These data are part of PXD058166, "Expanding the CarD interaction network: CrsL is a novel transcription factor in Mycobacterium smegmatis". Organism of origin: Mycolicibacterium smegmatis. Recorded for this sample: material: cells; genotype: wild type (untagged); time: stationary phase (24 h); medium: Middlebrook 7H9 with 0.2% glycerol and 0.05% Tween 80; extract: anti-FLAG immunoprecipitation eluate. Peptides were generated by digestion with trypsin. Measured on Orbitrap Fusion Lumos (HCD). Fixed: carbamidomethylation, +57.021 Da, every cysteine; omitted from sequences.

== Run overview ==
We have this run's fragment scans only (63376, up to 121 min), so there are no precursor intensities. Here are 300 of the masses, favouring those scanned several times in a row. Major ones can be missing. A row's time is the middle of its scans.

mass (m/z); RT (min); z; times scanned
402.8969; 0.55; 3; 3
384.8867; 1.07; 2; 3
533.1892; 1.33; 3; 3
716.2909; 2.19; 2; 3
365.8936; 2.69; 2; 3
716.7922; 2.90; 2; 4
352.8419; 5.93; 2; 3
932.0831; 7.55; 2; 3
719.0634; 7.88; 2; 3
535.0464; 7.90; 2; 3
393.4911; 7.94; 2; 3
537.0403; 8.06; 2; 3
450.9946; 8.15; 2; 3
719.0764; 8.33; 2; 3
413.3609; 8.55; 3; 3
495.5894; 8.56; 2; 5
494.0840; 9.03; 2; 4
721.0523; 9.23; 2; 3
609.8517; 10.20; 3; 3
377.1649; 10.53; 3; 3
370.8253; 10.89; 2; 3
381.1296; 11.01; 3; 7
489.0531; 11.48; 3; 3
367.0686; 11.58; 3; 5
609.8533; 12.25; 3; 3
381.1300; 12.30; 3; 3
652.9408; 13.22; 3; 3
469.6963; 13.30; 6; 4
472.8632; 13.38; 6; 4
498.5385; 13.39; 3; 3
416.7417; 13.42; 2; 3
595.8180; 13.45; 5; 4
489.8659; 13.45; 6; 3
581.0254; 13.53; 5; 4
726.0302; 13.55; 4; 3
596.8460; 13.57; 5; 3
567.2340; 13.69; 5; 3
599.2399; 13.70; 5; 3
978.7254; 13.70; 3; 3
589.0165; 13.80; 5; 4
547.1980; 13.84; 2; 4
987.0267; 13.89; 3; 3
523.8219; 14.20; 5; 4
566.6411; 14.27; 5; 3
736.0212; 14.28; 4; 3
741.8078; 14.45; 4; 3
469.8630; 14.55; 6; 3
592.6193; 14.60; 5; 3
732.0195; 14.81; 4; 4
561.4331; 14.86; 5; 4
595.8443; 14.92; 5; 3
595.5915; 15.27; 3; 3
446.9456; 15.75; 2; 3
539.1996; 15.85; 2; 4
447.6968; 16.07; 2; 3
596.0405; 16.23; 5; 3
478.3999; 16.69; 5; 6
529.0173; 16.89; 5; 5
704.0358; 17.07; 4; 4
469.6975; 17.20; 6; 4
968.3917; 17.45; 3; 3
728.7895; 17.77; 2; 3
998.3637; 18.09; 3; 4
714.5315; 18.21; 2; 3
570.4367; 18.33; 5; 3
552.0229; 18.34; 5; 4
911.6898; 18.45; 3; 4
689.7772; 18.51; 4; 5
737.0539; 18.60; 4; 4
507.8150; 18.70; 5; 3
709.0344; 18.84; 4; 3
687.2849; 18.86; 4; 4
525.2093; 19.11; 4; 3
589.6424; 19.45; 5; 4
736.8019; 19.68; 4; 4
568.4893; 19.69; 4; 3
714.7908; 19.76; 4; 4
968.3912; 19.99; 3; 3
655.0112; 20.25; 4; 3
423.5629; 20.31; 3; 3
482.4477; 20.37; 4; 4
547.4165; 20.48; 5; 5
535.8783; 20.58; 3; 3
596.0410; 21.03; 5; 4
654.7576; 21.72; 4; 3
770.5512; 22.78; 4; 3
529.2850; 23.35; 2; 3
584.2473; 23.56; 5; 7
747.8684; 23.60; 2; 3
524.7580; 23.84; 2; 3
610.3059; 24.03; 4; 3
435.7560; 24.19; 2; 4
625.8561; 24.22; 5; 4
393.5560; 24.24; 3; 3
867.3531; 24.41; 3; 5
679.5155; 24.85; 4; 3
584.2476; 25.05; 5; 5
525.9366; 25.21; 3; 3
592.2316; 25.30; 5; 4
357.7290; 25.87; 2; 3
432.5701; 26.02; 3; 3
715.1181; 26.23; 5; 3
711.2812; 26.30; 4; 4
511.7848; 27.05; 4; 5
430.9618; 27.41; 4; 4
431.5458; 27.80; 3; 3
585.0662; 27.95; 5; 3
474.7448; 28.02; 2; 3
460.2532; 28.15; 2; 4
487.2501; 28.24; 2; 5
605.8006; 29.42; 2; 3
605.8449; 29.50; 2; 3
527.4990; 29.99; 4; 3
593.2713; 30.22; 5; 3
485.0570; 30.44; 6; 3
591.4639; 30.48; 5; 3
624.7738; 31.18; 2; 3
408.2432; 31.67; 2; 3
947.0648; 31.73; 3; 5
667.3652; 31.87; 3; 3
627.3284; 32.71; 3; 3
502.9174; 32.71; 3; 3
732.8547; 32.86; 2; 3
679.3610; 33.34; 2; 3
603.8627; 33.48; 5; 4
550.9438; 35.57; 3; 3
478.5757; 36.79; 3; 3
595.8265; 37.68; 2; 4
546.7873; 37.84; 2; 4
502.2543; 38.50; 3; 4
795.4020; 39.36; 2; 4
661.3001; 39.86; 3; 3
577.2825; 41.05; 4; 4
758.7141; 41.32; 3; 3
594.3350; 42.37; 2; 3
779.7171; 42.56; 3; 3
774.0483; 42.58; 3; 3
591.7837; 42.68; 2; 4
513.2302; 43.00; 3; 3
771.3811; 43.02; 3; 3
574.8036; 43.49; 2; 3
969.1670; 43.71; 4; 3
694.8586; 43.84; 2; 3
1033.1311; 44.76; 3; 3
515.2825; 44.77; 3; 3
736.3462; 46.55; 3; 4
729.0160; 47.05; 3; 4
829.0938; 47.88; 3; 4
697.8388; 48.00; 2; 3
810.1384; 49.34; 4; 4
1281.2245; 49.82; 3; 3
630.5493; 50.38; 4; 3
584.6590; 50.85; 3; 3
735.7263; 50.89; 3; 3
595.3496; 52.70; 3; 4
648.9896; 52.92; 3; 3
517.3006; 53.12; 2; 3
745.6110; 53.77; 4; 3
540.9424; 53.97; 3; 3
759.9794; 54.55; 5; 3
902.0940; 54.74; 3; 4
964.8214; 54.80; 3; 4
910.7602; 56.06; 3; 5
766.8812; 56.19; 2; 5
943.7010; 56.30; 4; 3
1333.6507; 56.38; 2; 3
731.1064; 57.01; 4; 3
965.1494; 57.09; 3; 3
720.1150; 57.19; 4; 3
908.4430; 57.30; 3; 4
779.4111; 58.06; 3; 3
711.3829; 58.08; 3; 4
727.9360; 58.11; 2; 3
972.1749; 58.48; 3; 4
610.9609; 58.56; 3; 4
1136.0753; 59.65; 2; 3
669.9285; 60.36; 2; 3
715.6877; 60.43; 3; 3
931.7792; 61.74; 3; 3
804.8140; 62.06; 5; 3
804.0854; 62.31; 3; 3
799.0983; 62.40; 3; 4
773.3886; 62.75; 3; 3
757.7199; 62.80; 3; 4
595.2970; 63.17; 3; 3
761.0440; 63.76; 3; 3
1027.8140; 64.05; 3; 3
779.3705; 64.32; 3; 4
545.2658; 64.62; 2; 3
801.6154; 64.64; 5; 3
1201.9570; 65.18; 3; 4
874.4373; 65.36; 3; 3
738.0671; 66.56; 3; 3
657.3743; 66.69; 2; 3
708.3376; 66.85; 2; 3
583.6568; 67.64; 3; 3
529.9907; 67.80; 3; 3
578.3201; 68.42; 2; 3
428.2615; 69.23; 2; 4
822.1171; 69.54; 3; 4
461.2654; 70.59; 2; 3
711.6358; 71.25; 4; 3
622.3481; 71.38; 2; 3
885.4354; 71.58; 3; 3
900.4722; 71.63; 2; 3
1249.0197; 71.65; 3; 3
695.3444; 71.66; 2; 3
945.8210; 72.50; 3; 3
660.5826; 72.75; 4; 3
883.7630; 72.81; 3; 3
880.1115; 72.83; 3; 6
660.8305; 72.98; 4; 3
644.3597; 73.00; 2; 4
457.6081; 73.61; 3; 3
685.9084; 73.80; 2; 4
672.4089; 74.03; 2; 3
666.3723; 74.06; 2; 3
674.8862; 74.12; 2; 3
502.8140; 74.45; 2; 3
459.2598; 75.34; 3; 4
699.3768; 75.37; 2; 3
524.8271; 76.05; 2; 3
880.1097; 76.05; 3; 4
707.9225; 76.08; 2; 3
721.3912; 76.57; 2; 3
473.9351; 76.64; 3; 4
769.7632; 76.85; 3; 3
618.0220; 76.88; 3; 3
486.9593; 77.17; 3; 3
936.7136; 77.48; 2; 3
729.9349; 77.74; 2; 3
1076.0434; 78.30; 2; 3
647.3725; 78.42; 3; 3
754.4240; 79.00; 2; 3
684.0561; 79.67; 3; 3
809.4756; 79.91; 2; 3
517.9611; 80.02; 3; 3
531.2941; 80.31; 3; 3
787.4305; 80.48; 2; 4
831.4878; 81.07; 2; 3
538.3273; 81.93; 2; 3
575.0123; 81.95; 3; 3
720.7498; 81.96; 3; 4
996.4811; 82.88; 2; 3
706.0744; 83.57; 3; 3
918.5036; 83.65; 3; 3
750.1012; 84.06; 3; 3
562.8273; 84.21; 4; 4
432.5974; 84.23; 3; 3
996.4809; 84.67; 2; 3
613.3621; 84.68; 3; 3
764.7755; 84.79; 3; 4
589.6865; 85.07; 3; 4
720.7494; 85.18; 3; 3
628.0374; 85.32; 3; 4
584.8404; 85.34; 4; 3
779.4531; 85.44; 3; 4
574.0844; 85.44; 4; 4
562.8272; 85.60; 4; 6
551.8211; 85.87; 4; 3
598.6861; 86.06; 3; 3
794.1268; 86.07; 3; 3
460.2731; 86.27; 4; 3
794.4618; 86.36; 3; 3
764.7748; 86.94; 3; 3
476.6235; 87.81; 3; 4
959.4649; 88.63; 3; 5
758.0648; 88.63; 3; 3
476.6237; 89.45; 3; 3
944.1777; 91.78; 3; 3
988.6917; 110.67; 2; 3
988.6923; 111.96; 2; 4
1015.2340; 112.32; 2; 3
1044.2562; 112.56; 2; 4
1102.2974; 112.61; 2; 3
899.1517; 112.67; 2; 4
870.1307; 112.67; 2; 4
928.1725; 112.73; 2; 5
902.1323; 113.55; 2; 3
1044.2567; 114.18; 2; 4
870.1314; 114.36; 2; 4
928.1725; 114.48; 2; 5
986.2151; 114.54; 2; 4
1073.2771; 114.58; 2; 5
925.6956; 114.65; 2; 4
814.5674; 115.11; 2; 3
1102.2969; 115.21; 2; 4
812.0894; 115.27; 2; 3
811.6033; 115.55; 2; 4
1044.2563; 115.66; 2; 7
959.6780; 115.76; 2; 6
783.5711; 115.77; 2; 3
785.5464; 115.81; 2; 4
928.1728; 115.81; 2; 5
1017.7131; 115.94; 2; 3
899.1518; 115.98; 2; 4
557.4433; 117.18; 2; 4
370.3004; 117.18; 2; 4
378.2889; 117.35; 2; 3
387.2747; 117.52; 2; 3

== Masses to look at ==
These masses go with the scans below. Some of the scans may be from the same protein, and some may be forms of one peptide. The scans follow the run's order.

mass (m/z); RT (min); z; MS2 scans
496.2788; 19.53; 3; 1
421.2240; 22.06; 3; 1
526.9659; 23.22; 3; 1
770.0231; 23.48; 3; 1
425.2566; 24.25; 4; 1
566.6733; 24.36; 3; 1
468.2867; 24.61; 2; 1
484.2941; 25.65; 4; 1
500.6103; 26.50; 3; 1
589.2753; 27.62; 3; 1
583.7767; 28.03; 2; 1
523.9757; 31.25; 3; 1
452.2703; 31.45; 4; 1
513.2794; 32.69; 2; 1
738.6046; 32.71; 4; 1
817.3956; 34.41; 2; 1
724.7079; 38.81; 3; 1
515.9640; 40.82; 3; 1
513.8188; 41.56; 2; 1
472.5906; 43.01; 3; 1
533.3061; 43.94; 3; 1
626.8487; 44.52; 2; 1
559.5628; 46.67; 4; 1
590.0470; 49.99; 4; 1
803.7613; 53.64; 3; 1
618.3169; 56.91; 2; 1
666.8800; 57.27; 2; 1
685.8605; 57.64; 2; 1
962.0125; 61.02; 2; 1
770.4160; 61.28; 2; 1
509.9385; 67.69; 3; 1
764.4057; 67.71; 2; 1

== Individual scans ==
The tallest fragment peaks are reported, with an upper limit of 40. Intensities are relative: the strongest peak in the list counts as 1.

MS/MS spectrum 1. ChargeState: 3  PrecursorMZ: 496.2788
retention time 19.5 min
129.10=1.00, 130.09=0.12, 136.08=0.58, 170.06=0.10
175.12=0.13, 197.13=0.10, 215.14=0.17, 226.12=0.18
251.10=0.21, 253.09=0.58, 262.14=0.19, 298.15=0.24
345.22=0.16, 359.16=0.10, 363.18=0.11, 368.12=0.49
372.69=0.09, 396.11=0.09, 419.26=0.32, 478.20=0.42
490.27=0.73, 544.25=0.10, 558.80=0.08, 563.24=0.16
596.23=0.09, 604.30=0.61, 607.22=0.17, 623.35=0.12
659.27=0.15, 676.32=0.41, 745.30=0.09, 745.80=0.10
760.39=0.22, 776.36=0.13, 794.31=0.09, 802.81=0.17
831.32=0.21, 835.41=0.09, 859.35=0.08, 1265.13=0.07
First choice: ELKDKLGVGSDAVR, 0.90
Interpreted peaks:
- y1, 175.12
- y3, 345.22
- y6, 604.30
- y8, 760.39
- y11^2, 558.80
- a2, 215.14
- precursor-H2O^3, 490.27
- internal-VGSD, 359.16

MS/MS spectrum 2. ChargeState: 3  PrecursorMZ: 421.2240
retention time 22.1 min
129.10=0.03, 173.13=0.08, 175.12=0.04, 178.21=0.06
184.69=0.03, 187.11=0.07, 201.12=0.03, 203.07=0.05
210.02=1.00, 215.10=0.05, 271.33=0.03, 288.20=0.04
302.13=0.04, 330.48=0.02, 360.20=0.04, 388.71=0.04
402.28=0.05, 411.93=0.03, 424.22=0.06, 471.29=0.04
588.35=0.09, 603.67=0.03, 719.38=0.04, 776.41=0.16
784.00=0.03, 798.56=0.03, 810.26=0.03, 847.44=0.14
First choice: LSDVAGMADVKR, 0.99
Interpreted peaks:
- y1, 175.12
- y3, 402.28
- y5, 588.35
- y6, 719.38
- y6^2, 360.20
- y7, 776.41
- y7^2, 388.71
- y8, 847.44
- y8^2, 424.22
- b2, 201.12
- a2, 173.13
- internal-SDV, 302.13

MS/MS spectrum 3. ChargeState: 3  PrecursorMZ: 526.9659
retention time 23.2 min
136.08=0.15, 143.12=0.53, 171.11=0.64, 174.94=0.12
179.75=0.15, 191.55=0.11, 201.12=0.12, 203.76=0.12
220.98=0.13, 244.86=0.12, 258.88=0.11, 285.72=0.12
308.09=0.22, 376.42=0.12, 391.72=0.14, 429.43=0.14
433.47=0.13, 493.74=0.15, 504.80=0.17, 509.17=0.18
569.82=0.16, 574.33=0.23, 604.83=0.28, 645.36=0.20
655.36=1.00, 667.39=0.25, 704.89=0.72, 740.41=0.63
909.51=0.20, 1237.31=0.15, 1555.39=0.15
First choice: VAVTAEVLEHTKGPK, 0.99
Interpreted peaks:
- y6, 667.39
- y8, 909.51
- y9^2, 504.80
- y11^2, 604.83
- y12^2, 655.36
- y13^2, 704.89
- y14^2, 740.41
- b2, 171.11
- a2, 143.12
- internal-VT, 201.12

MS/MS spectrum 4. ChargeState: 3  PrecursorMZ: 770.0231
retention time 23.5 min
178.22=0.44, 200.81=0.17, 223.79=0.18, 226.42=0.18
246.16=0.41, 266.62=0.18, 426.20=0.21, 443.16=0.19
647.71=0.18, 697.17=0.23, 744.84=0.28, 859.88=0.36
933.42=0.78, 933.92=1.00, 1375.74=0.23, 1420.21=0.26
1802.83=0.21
First choice: SAANVFTEGSYTEPHREADAR, 0.60 / none of these, 0.40
Interpreted peaks:
- y2, 246.16
- y13^2, 744.84
- y15^2, 859.88
- y16^2, 933.42
- b5-NH3, 426.20
- y16^2 M+1, 933.92

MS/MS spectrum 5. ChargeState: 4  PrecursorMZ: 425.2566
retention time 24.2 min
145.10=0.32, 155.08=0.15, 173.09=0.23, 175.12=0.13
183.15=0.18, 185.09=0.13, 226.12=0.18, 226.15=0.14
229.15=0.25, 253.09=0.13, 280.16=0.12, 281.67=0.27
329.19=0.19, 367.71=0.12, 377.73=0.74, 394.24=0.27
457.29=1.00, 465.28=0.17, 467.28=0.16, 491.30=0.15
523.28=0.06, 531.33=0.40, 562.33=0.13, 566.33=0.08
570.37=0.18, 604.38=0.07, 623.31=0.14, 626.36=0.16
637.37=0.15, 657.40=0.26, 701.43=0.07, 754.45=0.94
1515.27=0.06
First choice: ATAPKPAPPLPSLPGRK, 0.99
Interpreted peaks:
- y4, 457.29
- y4^2, 229.15
- y5, 570.37
- y6, 657.40
- y7, 754.45
- y7^2, 377.73
- y10^2, 531.33
- b2, 173.09
- b6, 566.33
- b7, 637.37
- b8^2, 367.71
- b2-H2O, 155.08
- b3-H2O, 226.12
- a2, 145.10
- internal-PS, 185.09
- internal-PK, 226.15
- internal-APKP, 394.24
- internal-PKPAP, 491.30

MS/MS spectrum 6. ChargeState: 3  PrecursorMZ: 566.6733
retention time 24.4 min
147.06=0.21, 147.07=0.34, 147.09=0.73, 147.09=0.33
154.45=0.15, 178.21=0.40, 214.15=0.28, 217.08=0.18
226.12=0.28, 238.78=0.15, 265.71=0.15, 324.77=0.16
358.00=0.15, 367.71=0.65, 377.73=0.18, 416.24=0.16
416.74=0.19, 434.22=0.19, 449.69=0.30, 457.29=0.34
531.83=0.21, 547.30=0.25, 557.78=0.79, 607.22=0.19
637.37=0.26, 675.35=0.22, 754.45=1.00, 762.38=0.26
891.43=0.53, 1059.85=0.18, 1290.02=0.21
The same neutral mass as scan 5, at another charge and at about the same time. Shared peaks include that scan's b7, b8^2, y4, y7 and y7^2.
First choice: ATAPKPAPPLPSLPGRK, 0.90
Interpreted peaks:
- y4, 457.29
- y7, 754.45
- y7^2, 377.73
- b7, 637.37
- b8^2, 367.71
- b9^2, 416.24
- b3-H2O, 226.12
Looks chimeric with: QIESQLMQR, charge 2, m/z 566.79; its peaks: y3 434.22, y4 547.30, y5 675.35, y7 891.43

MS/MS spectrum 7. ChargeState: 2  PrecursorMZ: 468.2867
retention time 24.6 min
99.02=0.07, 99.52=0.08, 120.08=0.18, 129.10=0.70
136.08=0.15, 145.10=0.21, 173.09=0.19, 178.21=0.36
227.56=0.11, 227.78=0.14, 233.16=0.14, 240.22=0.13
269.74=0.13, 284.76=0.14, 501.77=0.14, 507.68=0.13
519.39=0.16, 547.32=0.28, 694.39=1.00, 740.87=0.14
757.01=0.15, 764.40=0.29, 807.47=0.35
First choice: KLFSALTR, 0.90
Interpreted peaks:
- y6, 694.39
- y7, 807.47
- b5, 547.32
- Imm-F, 120.08

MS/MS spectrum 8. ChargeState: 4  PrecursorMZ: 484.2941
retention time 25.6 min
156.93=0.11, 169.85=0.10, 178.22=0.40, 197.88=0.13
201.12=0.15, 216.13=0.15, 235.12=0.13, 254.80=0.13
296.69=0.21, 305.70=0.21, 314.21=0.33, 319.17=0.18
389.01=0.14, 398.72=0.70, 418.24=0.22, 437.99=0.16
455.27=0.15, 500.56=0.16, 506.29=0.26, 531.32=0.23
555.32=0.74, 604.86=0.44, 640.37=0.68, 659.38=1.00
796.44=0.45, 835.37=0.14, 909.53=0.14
First choice: KSKPTIAVVTLHGAIVSGR, 0.99
Interpreted peaks:
- y3, 319.17
- y4, 418.24
- y5, 531.32
- y7, 659.38
- y8, 796.44
- y8^2, 398.72
- y9, 909.53
- y9^2, 455.27
- y11^2, 555.32
- y12^2, 604.86
- y13^2, 640.37
- b2, 216.13
- internal-VT, 201.12

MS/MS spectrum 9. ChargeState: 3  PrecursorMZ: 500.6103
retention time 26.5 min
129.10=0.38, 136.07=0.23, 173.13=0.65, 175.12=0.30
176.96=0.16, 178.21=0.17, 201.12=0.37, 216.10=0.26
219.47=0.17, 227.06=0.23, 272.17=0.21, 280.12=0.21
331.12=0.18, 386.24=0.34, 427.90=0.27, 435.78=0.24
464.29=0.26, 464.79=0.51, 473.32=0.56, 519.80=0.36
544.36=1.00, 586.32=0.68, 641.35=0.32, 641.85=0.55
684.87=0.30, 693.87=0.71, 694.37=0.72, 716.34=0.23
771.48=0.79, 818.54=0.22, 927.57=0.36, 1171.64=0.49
First choice: LSQDEGVNLAGIKR, 0.99
Interpreted peaks:
- y1, 175.12
- y4, 473.32
- y5, 544.36
- y7, 771.48
- y7^2, 386.24
- y8^2, 435.78
- y9, 927.57
- y9^2, 464.29
- y11, 1171.64
- y11^2, 586.32
- y13^2, 693.87
- b2, 201.12
- y10-H2O^2, 519.80
- y12-H2O^2, 641.35
- y12-NH3^2, 641.85
- y13-H2O^2, 684.87
- a2, 173.13
- internal-SQ, 216.10
- internal-SQD, 331.12
- y13^2 M+1, 694.37

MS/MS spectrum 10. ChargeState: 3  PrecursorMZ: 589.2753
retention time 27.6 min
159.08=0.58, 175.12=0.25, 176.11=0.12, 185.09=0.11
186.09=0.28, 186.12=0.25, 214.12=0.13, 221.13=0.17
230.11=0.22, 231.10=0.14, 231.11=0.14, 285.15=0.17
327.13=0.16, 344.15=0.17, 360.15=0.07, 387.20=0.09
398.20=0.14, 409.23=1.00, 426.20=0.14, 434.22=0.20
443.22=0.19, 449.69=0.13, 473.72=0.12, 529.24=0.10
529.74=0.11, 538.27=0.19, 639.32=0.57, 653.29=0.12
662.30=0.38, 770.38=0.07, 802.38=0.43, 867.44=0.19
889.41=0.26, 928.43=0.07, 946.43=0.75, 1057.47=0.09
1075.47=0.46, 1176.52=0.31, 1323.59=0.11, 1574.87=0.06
First choice: SAANVFTEGSYTEPHR, 0.99
Interpreted peaks:
- y1, 175.12
- y3, 409.23
- y4, 538.27
- y5, 639.32
- y6, 802.38
- y7, 889.41
- y8, 946.43
- y8^2, 473.72
- y9, 1075.47
- y10, 1176.52
- y11, 1323.59
- y11^2, 662.30
- b2, 159.08
- b3, 230.11
- b4, 344.15
- b5, 443.22
- y8-H2O, 928.43
- y9-H2O, 1057.47
- y9-H2O^2, 529.24
- y11-H2O^2, 653.29
- b4-NH3, 327.13
- b5-NH3, 426.20
- internal-AN, 186.09
- internal-NV-CO, 186.12
- internal-NV, 214.12
- internal-TE, 231.10
- internal-ANV, 285.15
- y9-H2O^2 M+1, 529.74

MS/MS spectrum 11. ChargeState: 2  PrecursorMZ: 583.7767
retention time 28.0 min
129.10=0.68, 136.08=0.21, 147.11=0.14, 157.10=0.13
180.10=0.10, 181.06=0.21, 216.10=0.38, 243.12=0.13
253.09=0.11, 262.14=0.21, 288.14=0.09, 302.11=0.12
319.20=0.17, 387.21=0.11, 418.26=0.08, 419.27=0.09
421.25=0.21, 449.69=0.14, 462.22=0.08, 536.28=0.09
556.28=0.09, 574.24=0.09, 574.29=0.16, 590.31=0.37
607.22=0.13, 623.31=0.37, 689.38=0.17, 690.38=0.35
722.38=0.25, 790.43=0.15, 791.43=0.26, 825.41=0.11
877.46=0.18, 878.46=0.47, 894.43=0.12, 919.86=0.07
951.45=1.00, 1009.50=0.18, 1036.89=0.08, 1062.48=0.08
First choice: SQGGDVSDFVR, 0.99
Interpreted peaks:
- y3, 421.25
- y4, 536.28
- y5, 623.31
- y6, 722.38
- y8, 894.43
- y9, 951.45
- b2, 216.10
- y10-NH3, 1062.48
Looks chimeric with: GVMSTVGDVTAK, charge 2, m/z 582.80; its peaks: y1 147.11, b2 157.10, b3 288.14, y3 319.20, y4 418.26, y6 590.31, y7 689.38, y8 790.43, y9 877.46

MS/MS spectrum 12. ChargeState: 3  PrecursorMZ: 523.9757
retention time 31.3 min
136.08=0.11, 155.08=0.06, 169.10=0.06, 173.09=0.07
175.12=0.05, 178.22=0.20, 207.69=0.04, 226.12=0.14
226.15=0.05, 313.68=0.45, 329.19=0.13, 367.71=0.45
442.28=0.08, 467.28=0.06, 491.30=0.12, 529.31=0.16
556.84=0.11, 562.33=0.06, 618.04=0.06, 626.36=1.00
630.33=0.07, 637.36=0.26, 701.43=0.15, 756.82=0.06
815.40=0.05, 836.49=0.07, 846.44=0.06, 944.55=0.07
Against scan 5, this peptide measures about 128.09 Da lighter. Shared peaks include scan 5's b2, b7 and b8^2. Moved by the same mass, divided by the ion's charge: scan 5's y4 to 329.19 (y3 here), y5 to 442.28 (y4 here), y6 to 529.31 (y5 here), y7 to 626.36 (y6 here), y7^2 to 313.68 (y6^2 here).
First choice: ATAPKPAPPLPSLPGR, 0.99
Interpreted peaks:
- y1, 175.12
- y3, 329.19
- y4, 442.28
- y5, 529.31
- y6, 626.36
- y6^2, 313.68
- y8, 836.49
- y9^2, 467.28
- b2, 173.09
- b7, 637.36
- b8^2, 367.71
- b10, 944.55
- b2-H2O, 155.08
- b3-H2O, 226.12
- internal-AP, 169.10
- internal-PK, 226.15
- internal-PKPAP, 491.30

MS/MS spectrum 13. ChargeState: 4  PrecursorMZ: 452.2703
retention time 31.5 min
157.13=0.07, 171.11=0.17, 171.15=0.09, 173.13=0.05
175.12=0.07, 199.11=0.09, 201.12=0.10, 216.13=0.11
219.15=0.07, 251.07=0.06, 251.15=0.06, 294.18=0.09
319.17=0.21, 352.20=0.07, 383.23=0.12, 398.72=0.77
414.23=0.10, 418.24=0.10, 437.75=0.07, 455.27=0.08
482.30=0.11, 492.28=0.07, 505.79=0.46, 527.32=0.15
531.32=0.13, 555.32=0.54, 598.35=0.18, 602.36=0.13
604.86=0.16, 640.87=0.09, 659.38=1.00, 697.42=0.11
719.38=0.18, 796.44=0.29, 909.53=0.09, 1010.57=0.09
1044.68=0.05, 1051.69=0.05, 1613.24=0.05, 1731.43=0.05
Relative to scan 8, this peptide measures about 128.10 Da lighter. Shared peaks include that scan's y5, y7, y8, y8^2, y9, y9^2, y11^2 and y12^2.
First choice: SKPTIAVVTLHGAIVSGR, 0.99
Interpreted peaks:
- y1, 175.12
- y3, 319.17
- y4, 418.24
- y5, 531.32
- y6, 602.36
- y7, 659.38
- y8, 796.44
- y8^2, 398.72
- y9, 909.53
- y9^2, 455.27
- y10, 1010.57
- y10^2, 505.79
- y11^2, 555.32
- y12^2, 604.86
- b2, 216.13
- b4, 414.23
- b5, 527.32
- b6, 598.35
- b7, 697.42
- b11^3, 383.23
- b2-NH3, 199.11
- internal-AV, 171.11
- internal-VT-CO, 173.13
- internal-VT, 201.12
- internal-LH, 251.15
- internal-TLH, 352.20
- internal-PTIAV, 482.30

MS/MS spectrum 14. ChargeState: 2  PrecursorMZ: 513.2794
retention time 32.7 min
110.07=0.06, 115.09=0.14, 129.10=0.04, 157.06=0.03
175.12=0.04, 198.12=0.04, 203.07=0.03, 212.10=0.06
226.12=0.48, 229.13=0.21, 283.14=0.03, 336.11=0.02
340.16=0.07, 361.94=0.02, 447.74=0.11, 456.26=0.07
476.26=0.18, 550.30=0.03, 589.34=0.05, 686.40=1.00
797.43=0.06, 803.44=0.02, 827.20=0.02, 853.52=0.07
First choice: GGPQPLPFGR, 0.99
Interpreted peaks:
- y1, 175.12
- y4, 476.26
- y5, 589.34
- y6, 686.40
- y8^2, 456.26
- b3, 212.10
- b4, 340.16
- b6, 550.30
- y7-NH3, 797.43
- y8-NH3^2, 447.74
- internal-PQ-CO, 198.12
- internal-PQ, 226.12
- internal-GPQ, 283.14

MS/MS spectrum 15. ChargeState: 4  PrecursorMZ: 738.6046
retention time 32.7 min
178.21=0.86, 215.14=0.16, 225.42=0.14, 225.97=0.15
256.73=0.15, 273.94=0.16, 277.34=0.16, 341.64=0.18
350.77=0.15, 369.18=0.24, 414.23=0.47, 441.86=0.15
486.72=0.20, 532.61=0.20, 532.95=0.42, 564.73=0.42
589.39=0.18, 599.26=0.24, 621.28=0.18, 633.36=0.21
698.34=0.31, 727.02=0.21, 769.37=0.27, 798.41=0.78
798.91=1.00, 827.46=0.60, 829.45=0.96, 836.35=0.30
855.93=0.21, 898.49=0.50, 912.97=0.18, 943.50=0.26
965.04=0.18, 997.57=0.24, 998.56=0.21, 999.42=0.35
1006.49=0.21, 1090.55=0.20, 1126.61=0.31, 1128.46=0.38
First choice: TPYHYSSYELDPAAETEVAPQTEKPK, 0.90
Interpreted peaks:
- y7, 827.46
- y7^2, 414.23
- y8, 898.49
- y9, 997.57
- y10, 1126.61
- y15^2, 798.41
- y15^3, 532.61
- y16^2, 855.93
- b7, 836.35
- b8, 999.42
- b9, 1128.46
- b9^2, 564.73
- b10^2, 621.28
- internal-PAAE, 369.18
- internal-PAAETE, 599.26
- y15^2 M+1, 798.91

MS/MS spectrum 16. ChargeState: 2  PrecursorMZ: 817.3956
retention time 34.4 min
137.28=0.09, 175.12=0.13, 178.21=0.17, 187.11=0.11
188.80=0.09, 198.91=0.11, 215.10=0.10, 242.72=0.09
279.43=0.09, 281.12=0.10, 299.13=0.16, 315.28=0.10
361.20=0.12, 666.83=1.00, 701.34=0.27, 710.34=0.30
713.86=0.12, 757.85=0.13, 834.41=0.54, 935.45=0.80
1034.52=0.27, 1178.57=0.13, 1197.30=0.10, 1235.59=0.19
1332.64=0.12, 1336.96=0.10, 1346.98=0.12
First choice: VDSPGGSVTGSETVWR, 0.99
Interpreted peaks:
- y1, 175.12
- y2, 361.20
- y7, 834.41
- y8, 935.45
- y9, 1034.52
- y11, 1178.57
- y12, 1235.59
- y13^2, 666.83
- y14^2, 710.34
- b2, 215.10
- y14-H2O^2, 701.34
- a2, 187.11
- internal-SPGG, 299.13

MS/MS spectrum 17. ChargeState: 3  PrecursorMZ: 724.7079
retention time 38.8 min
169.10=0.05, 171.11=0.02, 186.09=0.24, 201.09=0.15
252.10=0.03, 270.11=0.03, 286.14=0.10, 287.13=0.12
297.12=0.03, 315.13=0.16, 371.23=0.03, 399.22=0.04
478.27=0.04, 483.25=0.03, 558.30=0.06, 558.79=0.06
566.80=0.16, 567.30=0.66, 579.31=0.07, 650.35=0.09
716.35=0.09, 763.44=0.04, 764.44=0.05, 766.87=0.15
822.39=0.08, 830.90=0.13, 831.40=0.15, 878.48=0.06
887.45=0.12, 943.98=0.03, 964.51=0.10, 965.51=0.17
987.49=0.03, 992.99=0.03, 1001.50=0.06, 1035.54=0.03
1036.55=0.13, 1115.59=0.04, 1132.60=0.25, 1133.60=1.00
First choice: AVDLLQTCSAALSSTPRPER, 0.90
Interpreted peaks:
- y13^2, 716.35
- y14^2, 766.87
- y15^2, 830.90
- y16^2, 887.45
- y17^2, 943.98
- y18^2, 1001.50
- b2, 171.11
- b3, 286.14
- b4, 399.22
- y2-NH3, 287.13
- y15-NH3^2, 822.39
- y18-NH3^2, 992.99
- a4, 371.23
- y15^2 M+1, 831.40
Looks chimeric with: GGAEPASNLATSMLK, charge 2, m/z 723.87; its peaks: b3 186.09, b4 315.13, y4 478.27, y5 579.31, y6 650.35, y7 763.44, y9 964.51, y10 1035.54, y11 1132.60

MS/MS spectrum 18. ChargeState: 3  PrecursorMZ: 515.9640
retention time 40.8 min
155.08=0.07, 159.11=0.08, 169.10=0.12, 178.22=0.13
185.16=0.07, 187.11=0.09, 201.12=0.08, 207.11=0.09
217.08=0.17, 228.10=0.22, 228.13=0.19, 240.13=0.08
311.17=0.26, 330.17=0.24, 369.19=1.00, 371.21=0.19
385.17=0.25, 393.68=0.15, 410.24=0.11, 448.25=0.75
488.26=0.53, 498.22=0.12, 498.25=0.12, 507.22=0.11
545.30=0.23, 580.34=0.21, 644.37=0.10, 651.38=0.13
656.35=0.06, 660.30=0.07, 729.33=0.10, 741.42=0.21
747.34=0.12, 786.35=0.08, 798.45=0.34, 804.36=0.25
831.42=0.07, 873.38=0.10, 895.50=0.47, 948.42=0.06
First choice: VQLPAAAPGPVQELR, 0.99
Interpreted peaks:
- y4, 545.30
- y5, 644.37
- y6, 741.42
- y6^2, 371.21
- y7, 798.45
- y8, 895.50
- y8^2, 448.25
- b2, 228.13
- b6, 580.34
- b7, 651.38
- internal-PAA, 240.13
- internal-PAAA, 311.17
- internal-QLPA, 410.24

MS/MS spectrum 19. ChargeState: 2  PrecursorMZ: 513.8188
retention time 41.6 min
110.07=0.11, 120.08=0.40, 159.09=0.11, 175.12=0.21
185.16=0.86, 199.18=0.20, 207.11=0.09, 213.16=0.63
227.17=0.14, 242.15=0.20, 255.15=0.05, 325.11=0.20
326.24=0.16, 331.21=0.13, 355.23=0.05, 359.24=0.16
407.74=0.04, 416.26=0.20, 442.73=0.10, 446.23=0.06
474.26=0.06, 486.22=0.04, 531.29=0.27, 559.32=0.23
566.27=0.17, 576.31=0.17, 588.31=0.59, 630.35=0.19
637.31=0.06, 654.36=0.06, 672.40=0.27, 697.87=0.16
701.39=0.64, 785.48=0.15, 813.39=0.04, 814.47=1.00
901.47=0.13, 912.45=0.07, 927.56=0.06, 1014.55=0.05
First choice: VLLINDAIR, 0.99
Interpreted peaks:
- y1, 175.12
- y3, 359.24
- y4, 474.26
- y5, 588.31
- y6, 701.39
- y7, 814.47
- y7^2, 407.74
- y8, 927.56
- b2, 213.16
- b3, 326.24
- a2, 185.16
- internal-LL-CO, 199.18
- internal-LL, 227.17
Looks chimeric with: FSGVHLDGVVDLQR, charge 3, m/z 514.61; its peaks: y3 416.26, y4 531.29, y5 630.35, b8 813.39, y8 901.47, b9 912.45, y9 1014.55

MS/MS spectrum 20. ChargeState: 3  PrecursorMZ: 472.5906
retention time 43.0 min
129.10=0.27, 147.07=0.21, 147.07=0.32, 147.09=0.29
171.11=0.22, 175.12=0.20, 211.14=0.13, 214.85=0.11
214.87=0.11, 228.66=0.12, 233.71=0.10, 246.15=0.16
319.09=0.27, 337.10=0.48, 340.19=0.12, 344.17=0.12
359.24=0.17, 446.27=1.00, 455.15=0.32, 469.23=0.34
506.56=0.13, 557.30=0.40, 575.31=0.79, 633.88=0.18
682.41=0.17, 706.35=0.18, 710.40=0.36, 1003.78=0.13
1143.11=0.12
First choice: KLPIEEMESLAR, 0.99
Interpreted peaks:
- y1, 175.12
- y2, 246.15
- y3, 359.24
- y4, 446.27
- y5, 575.31
- y6, 706.35
- b6, 710.40
- y5-H2O, 557.30
- a6, 682.41
- internal-LP, 211.14
- internal-PIE, 340.19
- internal-PIEE, 469.23

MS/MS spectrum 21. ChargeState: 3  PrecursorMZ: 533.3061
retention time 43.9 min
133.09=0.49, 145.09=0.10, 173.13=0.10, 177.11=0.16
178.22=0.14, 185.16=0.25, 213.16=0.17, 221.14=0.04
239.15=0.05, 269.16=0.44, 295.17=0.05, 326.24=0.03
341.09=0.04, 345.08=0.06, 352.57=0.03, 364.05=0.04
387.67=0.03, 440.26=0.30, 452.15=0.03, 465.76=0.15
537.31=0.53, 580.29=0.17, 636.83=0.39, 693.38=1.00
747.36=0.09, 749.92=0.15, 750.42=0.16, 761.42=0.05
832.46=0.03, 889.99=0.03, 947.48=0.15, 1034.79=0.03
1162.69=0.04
Relative to scan 19, the neutral mass is about 571.27 Da heavier. Shared peaks include scan 19's b2 and b3. Moved by the same mass, divided by the ion's charge: that scan's y7^2 to 693.38 (y12^2 here).
First choice: VLLINDAIRDATQR, 0.90
Interpreted peaks:
- y8^2, 465.76
- y10^2, 580.29
- y11^2, 636.83
- y12^2, 693.38
- y13^2, 749.92
- b2, 213.16
- b3, 326.24
- a2, 185.16
- y13^2 M+1, 750.42
Looks chimeric with: SLGKFDLADIPPAPR, charge 3, m/z 532.96; its peaks: y4 440.26, y5 537.31, b7 761.42, b8 832.46, b9 947.48

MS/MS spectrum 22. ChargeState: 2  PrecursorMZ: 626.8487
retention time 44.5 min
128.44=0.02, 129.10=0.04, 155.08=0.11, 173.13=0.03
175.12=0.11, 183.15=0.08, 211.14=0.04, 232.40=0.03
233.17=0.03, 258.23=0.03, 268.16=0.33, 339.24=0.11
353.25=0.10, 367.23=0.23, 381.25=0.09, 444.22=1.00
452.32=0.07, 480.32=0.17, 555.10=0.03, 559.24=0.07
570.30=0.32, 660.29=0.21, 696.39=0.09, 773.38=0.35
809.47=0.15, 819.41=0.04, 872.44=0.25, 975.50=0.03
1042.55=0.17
First choice: IPGLVLTDPGDR, 0.99
Interpreted peaks:
- y1, 175.12
- y4, 444.22
- y5, 559.24
- y6, 660.29
- y7, 773.38
- y8, 872.44
- y10, 1042.55
- y11^2, 570.30
- b2, 211.14
- b3, 268.16
- b4, 381.25
- b5, 480.32
- b8, 809.47
- a2, 183.15
- a4, 353.25
- a5, 452.32
- internal-PG, 155.08
- internal-PGLV, 367.23

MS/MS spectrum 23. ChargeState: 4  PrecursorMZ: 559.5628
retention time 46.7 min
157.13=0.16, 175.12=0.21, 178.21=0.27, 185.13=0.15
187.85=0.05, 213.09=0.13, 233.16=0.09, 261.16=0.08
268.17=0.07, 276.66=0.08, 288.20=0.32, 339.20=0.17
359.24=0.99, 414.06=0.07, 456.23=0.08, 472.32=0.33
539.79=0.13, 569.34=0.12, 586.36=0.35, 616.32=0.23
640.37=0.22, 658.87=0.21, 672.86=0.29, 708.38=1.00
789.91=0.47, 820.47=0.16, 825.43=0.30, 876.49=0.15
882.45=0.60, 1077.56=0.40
First choice: LAEELDRLHPGLAYANLAIR, 0.99
Interpreted peaks:
- y1, 175.12
- y2, 288.20
- y3, 359.24
- y4, 472.32
- y5, 586.36
- y7, 820.47
- b2, 185.13
- b9, 1077.56
- b11^2, 616.32
- b12^2, 672.86
- b13^2, 708.38
- b14^2, 789.91
- b15^2, 825.43
- b16^2, 882.45
- y5-NH3, 569.34
- y6-NH3, 640.37
- a2, 157.13
- internal-PGL, 268.17
- internal-PGLA, 339.20

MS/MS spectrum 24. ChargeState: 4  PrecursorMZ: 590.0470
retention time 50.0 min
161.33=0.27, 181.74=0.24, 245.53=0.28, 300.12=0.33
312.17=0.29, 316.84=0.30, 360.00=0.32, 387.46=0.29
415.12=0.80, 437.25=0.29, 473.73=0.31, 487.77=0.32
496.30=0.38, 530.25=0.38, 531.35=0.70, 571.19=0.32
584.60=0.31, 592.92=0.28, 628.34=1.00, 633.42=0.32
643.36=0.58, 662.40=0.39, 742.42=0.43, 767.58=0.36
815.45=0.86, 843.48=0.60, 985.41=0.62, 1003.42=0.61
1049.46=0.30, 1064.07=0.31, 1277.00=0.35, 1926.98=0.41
First choice: IVHSCGFDSVPSDLTVFALHR, 0.90
Interpreted peaks:
- y2, 312.17
- y4, 496.30
- y5, 643.36
- y6, 742.42
- y7, 843.48
- y11^2, 628.34
- b4, 437.25
- b9, 1003.42
- b9-H2O, 985.41
- internal-PSD, 300.12

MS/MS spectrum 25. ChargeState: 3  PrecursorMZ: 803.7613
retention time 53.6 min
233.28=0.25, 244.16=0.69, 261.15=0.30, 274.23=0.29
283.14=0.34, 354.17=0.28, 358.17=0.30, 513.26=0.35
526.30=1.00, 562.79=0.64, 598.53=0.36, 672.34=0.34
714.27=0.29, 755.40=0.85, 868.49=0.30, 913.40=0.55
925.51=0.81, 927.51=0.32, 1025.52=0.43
First choice: GLVGHGFGASAAVFAAAGLASAPNAPK, 0.90
Interpreted peaks:
- y2, 244.16
- y5, 526.30
- y8, 755.40
- y9, 868.49
- y10, 925.51
- b12, 1025.52
- b12^2, 513.26
- b13^2, 562.79
- internal-APN, 283.14
- internal-APNA, 354.17

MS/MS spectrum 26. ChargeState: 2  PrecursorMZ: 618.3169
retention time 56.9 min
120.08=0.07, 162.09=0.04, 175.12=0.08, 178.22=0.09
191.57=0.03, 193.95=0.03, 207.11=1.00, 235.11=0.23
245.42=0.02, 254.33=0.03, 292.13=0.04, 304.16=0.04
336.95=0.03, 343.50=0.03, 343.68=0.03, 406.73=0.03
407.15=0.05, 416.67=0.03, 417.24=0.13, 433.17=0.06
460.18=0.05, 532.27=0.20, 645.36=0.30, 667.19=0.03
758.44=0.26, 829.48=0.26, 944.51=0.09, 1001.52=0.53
First choice: SFGDALLDLER, 0.99
Interpreted peaks:
- y1, 175.12
- y2, 304.16
- y3, 417.24
- y4, 532.27
- y5, 645.36
- y6, 758.44
- y7, 829.48
- y8, 944.51
- y9, 1001.52
- b2, 235.11
- b3, 292.13
- b4, 407.15
- y7-NH3^2, 406.73
- b5-H2O, 460.18
- a2, 207.11
- Imm-F, 120.08

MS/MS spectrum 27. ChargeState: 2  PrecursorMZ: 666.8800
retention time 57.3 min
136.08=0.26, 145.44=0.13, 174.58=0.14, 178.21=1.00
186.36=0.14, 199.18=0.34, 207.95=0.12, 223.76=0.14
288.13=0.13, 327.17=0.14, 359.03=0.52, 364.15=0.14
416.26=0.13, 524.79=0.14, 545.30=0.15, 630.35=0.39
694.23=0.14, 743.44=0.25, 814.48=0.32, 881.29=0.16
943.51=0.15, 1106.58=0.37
First choice: LIYEAIVDLGAR, 0.99
Interpreted peaks:
- y4, 416.26
- y6, 630.35
- y7, 743.44
- y8, 814.48
- y9, 943.51
- y10, 1106.58
- a2, 199.18
- internal-YEA, 364.15
- Imm-Y, 136.08

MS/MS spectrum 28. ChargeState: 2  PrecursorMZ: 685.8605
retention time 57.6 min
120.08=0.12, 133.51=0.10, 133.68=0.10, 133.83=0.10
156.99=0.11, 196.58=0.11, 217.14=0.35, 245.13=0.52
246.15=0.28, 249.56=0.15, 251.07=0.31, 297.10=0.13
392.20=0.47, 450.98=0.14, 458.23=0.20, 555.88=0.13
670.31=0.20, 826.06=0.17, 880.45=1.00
First choice: MIFVPLPDPDAR, 0.99
Interpreted peaks:
- y2, 246.15
- y4, 458.23
- y6, 670.31
- y8, 880.45
- b2, 245.13
- b3, 392.20
- a2, 217.14
- Imm-F, 120.08

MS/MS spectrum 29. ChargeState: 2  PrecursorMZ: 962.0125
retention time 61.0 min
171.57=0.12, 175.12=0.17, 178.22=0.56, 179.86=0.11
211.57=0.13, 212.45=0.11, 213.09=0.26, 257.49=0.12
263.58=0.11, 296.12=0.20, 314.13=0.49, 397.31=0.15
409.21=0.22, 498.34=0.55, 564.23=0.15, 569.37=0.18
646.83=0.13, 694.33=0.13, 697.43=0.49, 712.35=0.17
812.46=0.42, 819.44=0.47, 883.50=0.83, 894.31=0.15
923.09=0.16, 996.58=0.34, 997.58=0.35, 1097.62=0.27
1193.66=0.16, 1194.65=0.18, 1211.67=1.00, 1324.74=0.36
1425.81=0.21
First choice: GLDPDTINTLADQAPLLR, 0.99
Interpreted peaks:
- y1, 175.12
- y4, 498.34
- y5, 569.37
- y6, 697.43
- y7, 812.46
- y8, 883.50
- y9, 996.58
- y10, 1097.62
- y11, 1211.67
- y12, 1324.74
- y13, 1425.81
- y15^2, 819.44
- b7, 712.35
- y11-H2O, 1193.66
- y11-NH3, 1194.65
- b7-H2O, 694.33
- internal-DP, 213.09
- internal-PDT-H2O, 296.12
- internal-PDT, 314.13
- y9 M+1, 997.58

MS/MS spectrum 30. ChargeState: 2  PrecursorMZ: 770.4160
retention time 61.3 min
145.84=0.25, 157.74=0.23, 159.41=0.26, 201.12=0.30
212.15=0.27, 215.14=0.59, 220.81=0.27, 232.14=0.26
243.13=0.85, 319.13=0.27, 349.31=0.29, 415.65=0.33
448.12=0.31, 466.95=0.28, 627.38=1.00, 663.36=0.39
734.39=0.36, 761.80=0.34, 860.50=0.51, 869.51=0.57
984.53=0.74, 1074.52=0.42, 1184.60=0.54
First choice: ELLAEDLEPLIER, 0.90
Interpreted peaks:
- y5, 627.38
- y7, 869.51
- y8, 984.53
- y10, 1184.60
- b2, 243.13
- a2, 215.14

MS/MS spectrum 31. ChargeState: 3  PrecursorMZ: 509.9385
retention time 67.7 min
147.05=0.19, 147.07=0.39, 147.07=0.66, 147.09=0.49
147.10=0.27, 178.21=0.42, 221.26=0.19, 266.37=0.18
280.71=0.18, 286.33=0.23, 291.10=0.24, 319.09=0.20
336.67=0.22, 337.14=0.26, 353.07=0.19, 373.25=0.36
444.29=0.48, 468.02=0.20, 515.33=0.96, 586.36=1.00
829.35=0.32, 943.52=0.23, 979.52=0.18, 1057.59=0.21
First choice: ADDAVIDELAAAVVR, 0.90
Interpreted peaks:
- y3, 373.25
- y4, 444.29
- y5, 515.33
- y6, 586.36
- y9, 943.52
- b8, 829.35

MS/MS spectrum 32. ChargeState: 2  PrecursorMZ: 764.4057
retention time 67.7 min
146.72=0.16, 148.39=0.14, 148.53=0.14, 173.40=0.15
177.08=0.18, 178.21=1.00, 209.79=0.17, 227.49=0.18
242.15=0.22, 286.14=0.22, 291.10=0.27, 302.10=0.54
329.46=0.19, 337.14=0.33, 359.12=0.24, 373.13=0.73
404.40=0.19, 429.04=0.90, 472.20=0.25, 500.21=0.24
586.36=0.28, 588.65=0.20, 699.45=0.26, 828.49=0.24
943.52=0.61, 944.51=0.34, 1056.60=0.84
First choice: ADDAVIDELAAAVVR, 0.99
Interpreted peaks:
- y6, 586.36
- y7, 699.45
- y8, 828.49
- y9, 943.52
- y10, 1056.60
- b3, 302.10
- b4, 373.13
- b5, 472.20
- internal-AAV, 242.15
- internal-DAV, 286.14

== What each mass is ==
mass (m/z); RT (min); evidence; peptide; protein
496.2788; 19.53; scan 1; ELKDKLGVGSDAVR; sppA
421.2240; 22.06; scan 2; LSDVAGMADVKR; Cell division control protein Cdc48, AAA+ ATPase family (I7G538)
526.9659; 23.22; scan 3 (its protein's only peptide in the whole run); VAVTAEVLEHTKGPK; rplU (rests on one peptide)
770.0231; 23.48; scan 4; SAANVFTEGSYTEPHREADAR (uncertain); sppA, if the peptide is right
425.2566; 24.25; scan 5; ATAPKPAPPLPSLPGRK; sppA
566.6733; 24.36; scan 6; ATAPKPAPPLPSLPGRK; sppA
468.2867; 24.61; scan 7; KLFSALTR; Alpha/beta hydrolase family protein (I7FGM4)
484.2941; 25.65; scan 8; KSKPTIAVVTLHGAIVSGR; sppA
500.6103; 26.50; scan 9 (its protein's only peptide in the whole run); LSQDEGVNLAGIKR; Transcriptional regulator, MerR family protein (A0QQD1) (rests on one peptide)
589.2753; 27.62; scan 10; SAANVFTEGSYTEPHR; sppA
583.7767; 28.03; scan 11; SQGGDVSDFVR; gltA
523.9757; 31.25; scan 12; ATAPKPAPPLPSLPGR; sppA
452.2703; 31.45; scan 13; SKPTIAVVTLHGAIVSGR; sppA
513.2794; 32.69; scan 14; GGPQPLPFGR; sppA
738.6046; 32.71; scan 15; TPYHYSSYELDPAAETEVAPQTEKPK; carB
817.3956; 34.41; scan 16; VDSPGGSVTGSETVWR; sppA
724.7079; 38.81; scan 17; AVDLLQTCSAALSSTPRPER; Cell division control protein Cdc48, AAA+ ATPase family (I7G538)
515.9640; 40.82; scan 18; VQLPAAAPGPVQELR; sppA
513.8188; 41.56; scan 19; VLLINDAIR; Lipolytic enzyme, G-D-S-L (I7G3D5)
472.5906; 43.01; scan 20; KLPIEEMESLAR; sppA
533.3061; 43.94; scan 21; VLLINDAIRDATQR; Lipolytic enzyme, G-D-S-L (I7G3D5)
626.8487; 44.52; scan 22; IPGLVLTDPGDR; Alpha/beta hydrolase family protein (I7FGM4)
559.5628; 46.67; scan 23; LAEELDRLHPGLAYANLAIR; Lipolytic enzyme, G-D-S-L (I7G3D5)
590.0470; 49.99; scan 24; IVHSCGFDSVPSDLTVFALHR; Saccharopine dehydrogenase (A0R157)
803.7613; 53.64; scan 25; GLVGHGFGASAAVFAAAGLASAPNAPK; Alpha/beta hydrolase family protein (I7FGM4)
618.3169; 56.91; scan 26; SFGDALLDLER; Lipolytic enzyme, G-D-S-L (I7G3D5)
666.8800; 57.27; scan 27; LIYEAIVDLGAR; Amine oxidase (A0QVC5)
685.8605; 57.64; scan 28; MIFVPLPDPDAR; Cell division control protein Cdc48, AAA+ ATPase family (I7G538)
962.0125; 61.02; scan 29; GLDPDTINTLADQAPLLR; sppA
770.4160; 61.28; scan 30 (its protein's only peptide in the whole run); ELLAEDLEPLIER; Thioredoxin domain-containing protein (A0QR35) (rests on one peptide)
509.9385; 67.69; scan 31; ADDAVIDELAAAVVR; Cell division control protein Cdc48, AAA+ ATPase family (I7G538)
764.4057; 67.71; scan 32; ADDAVIDELAAAVVR; Cell division control protein Cdc48, AAA+ ATPase family (I7G538)

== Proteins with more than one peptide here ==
- Scans 1, 5, 6, 8, 10, 12, 13, 14, 16, 18, 20 and 29: 11 peptides of Signal peptide peptidase SppA, 67K type (sppA, A0QSH0). These scans cover residues 87-101, 176-191, 214-231, 282-326, 354-369, 425-438 and 480-491 of its 594 residues. Scan 4 may belong here too.
- Scans 2, 17, 28, 31 and 32: 4 peptides of Cell division control protein Cdc48, AAA+ ATPase family (MSMEI_1814, I7G538). These scans cover residues 28-42, 83-102, 143-154 and 308-319 of its 425 residues.
- Scans 7, 22 and 25: 3 peptides of Alpha/beta hydrolase family protein (MSMEI_1530, I7FGM4). These scans cover residues 6-13, 117-143 and 166-177 of its 283 residues.
- Scans 19, 21, 23 and 26: 4 peptides of Lipolytic enzyme, G-D-S-L (MSMEI_3594, I7G3D5). These scans cover residues 34-53, 91-101 and 135-148 of its 260 residues.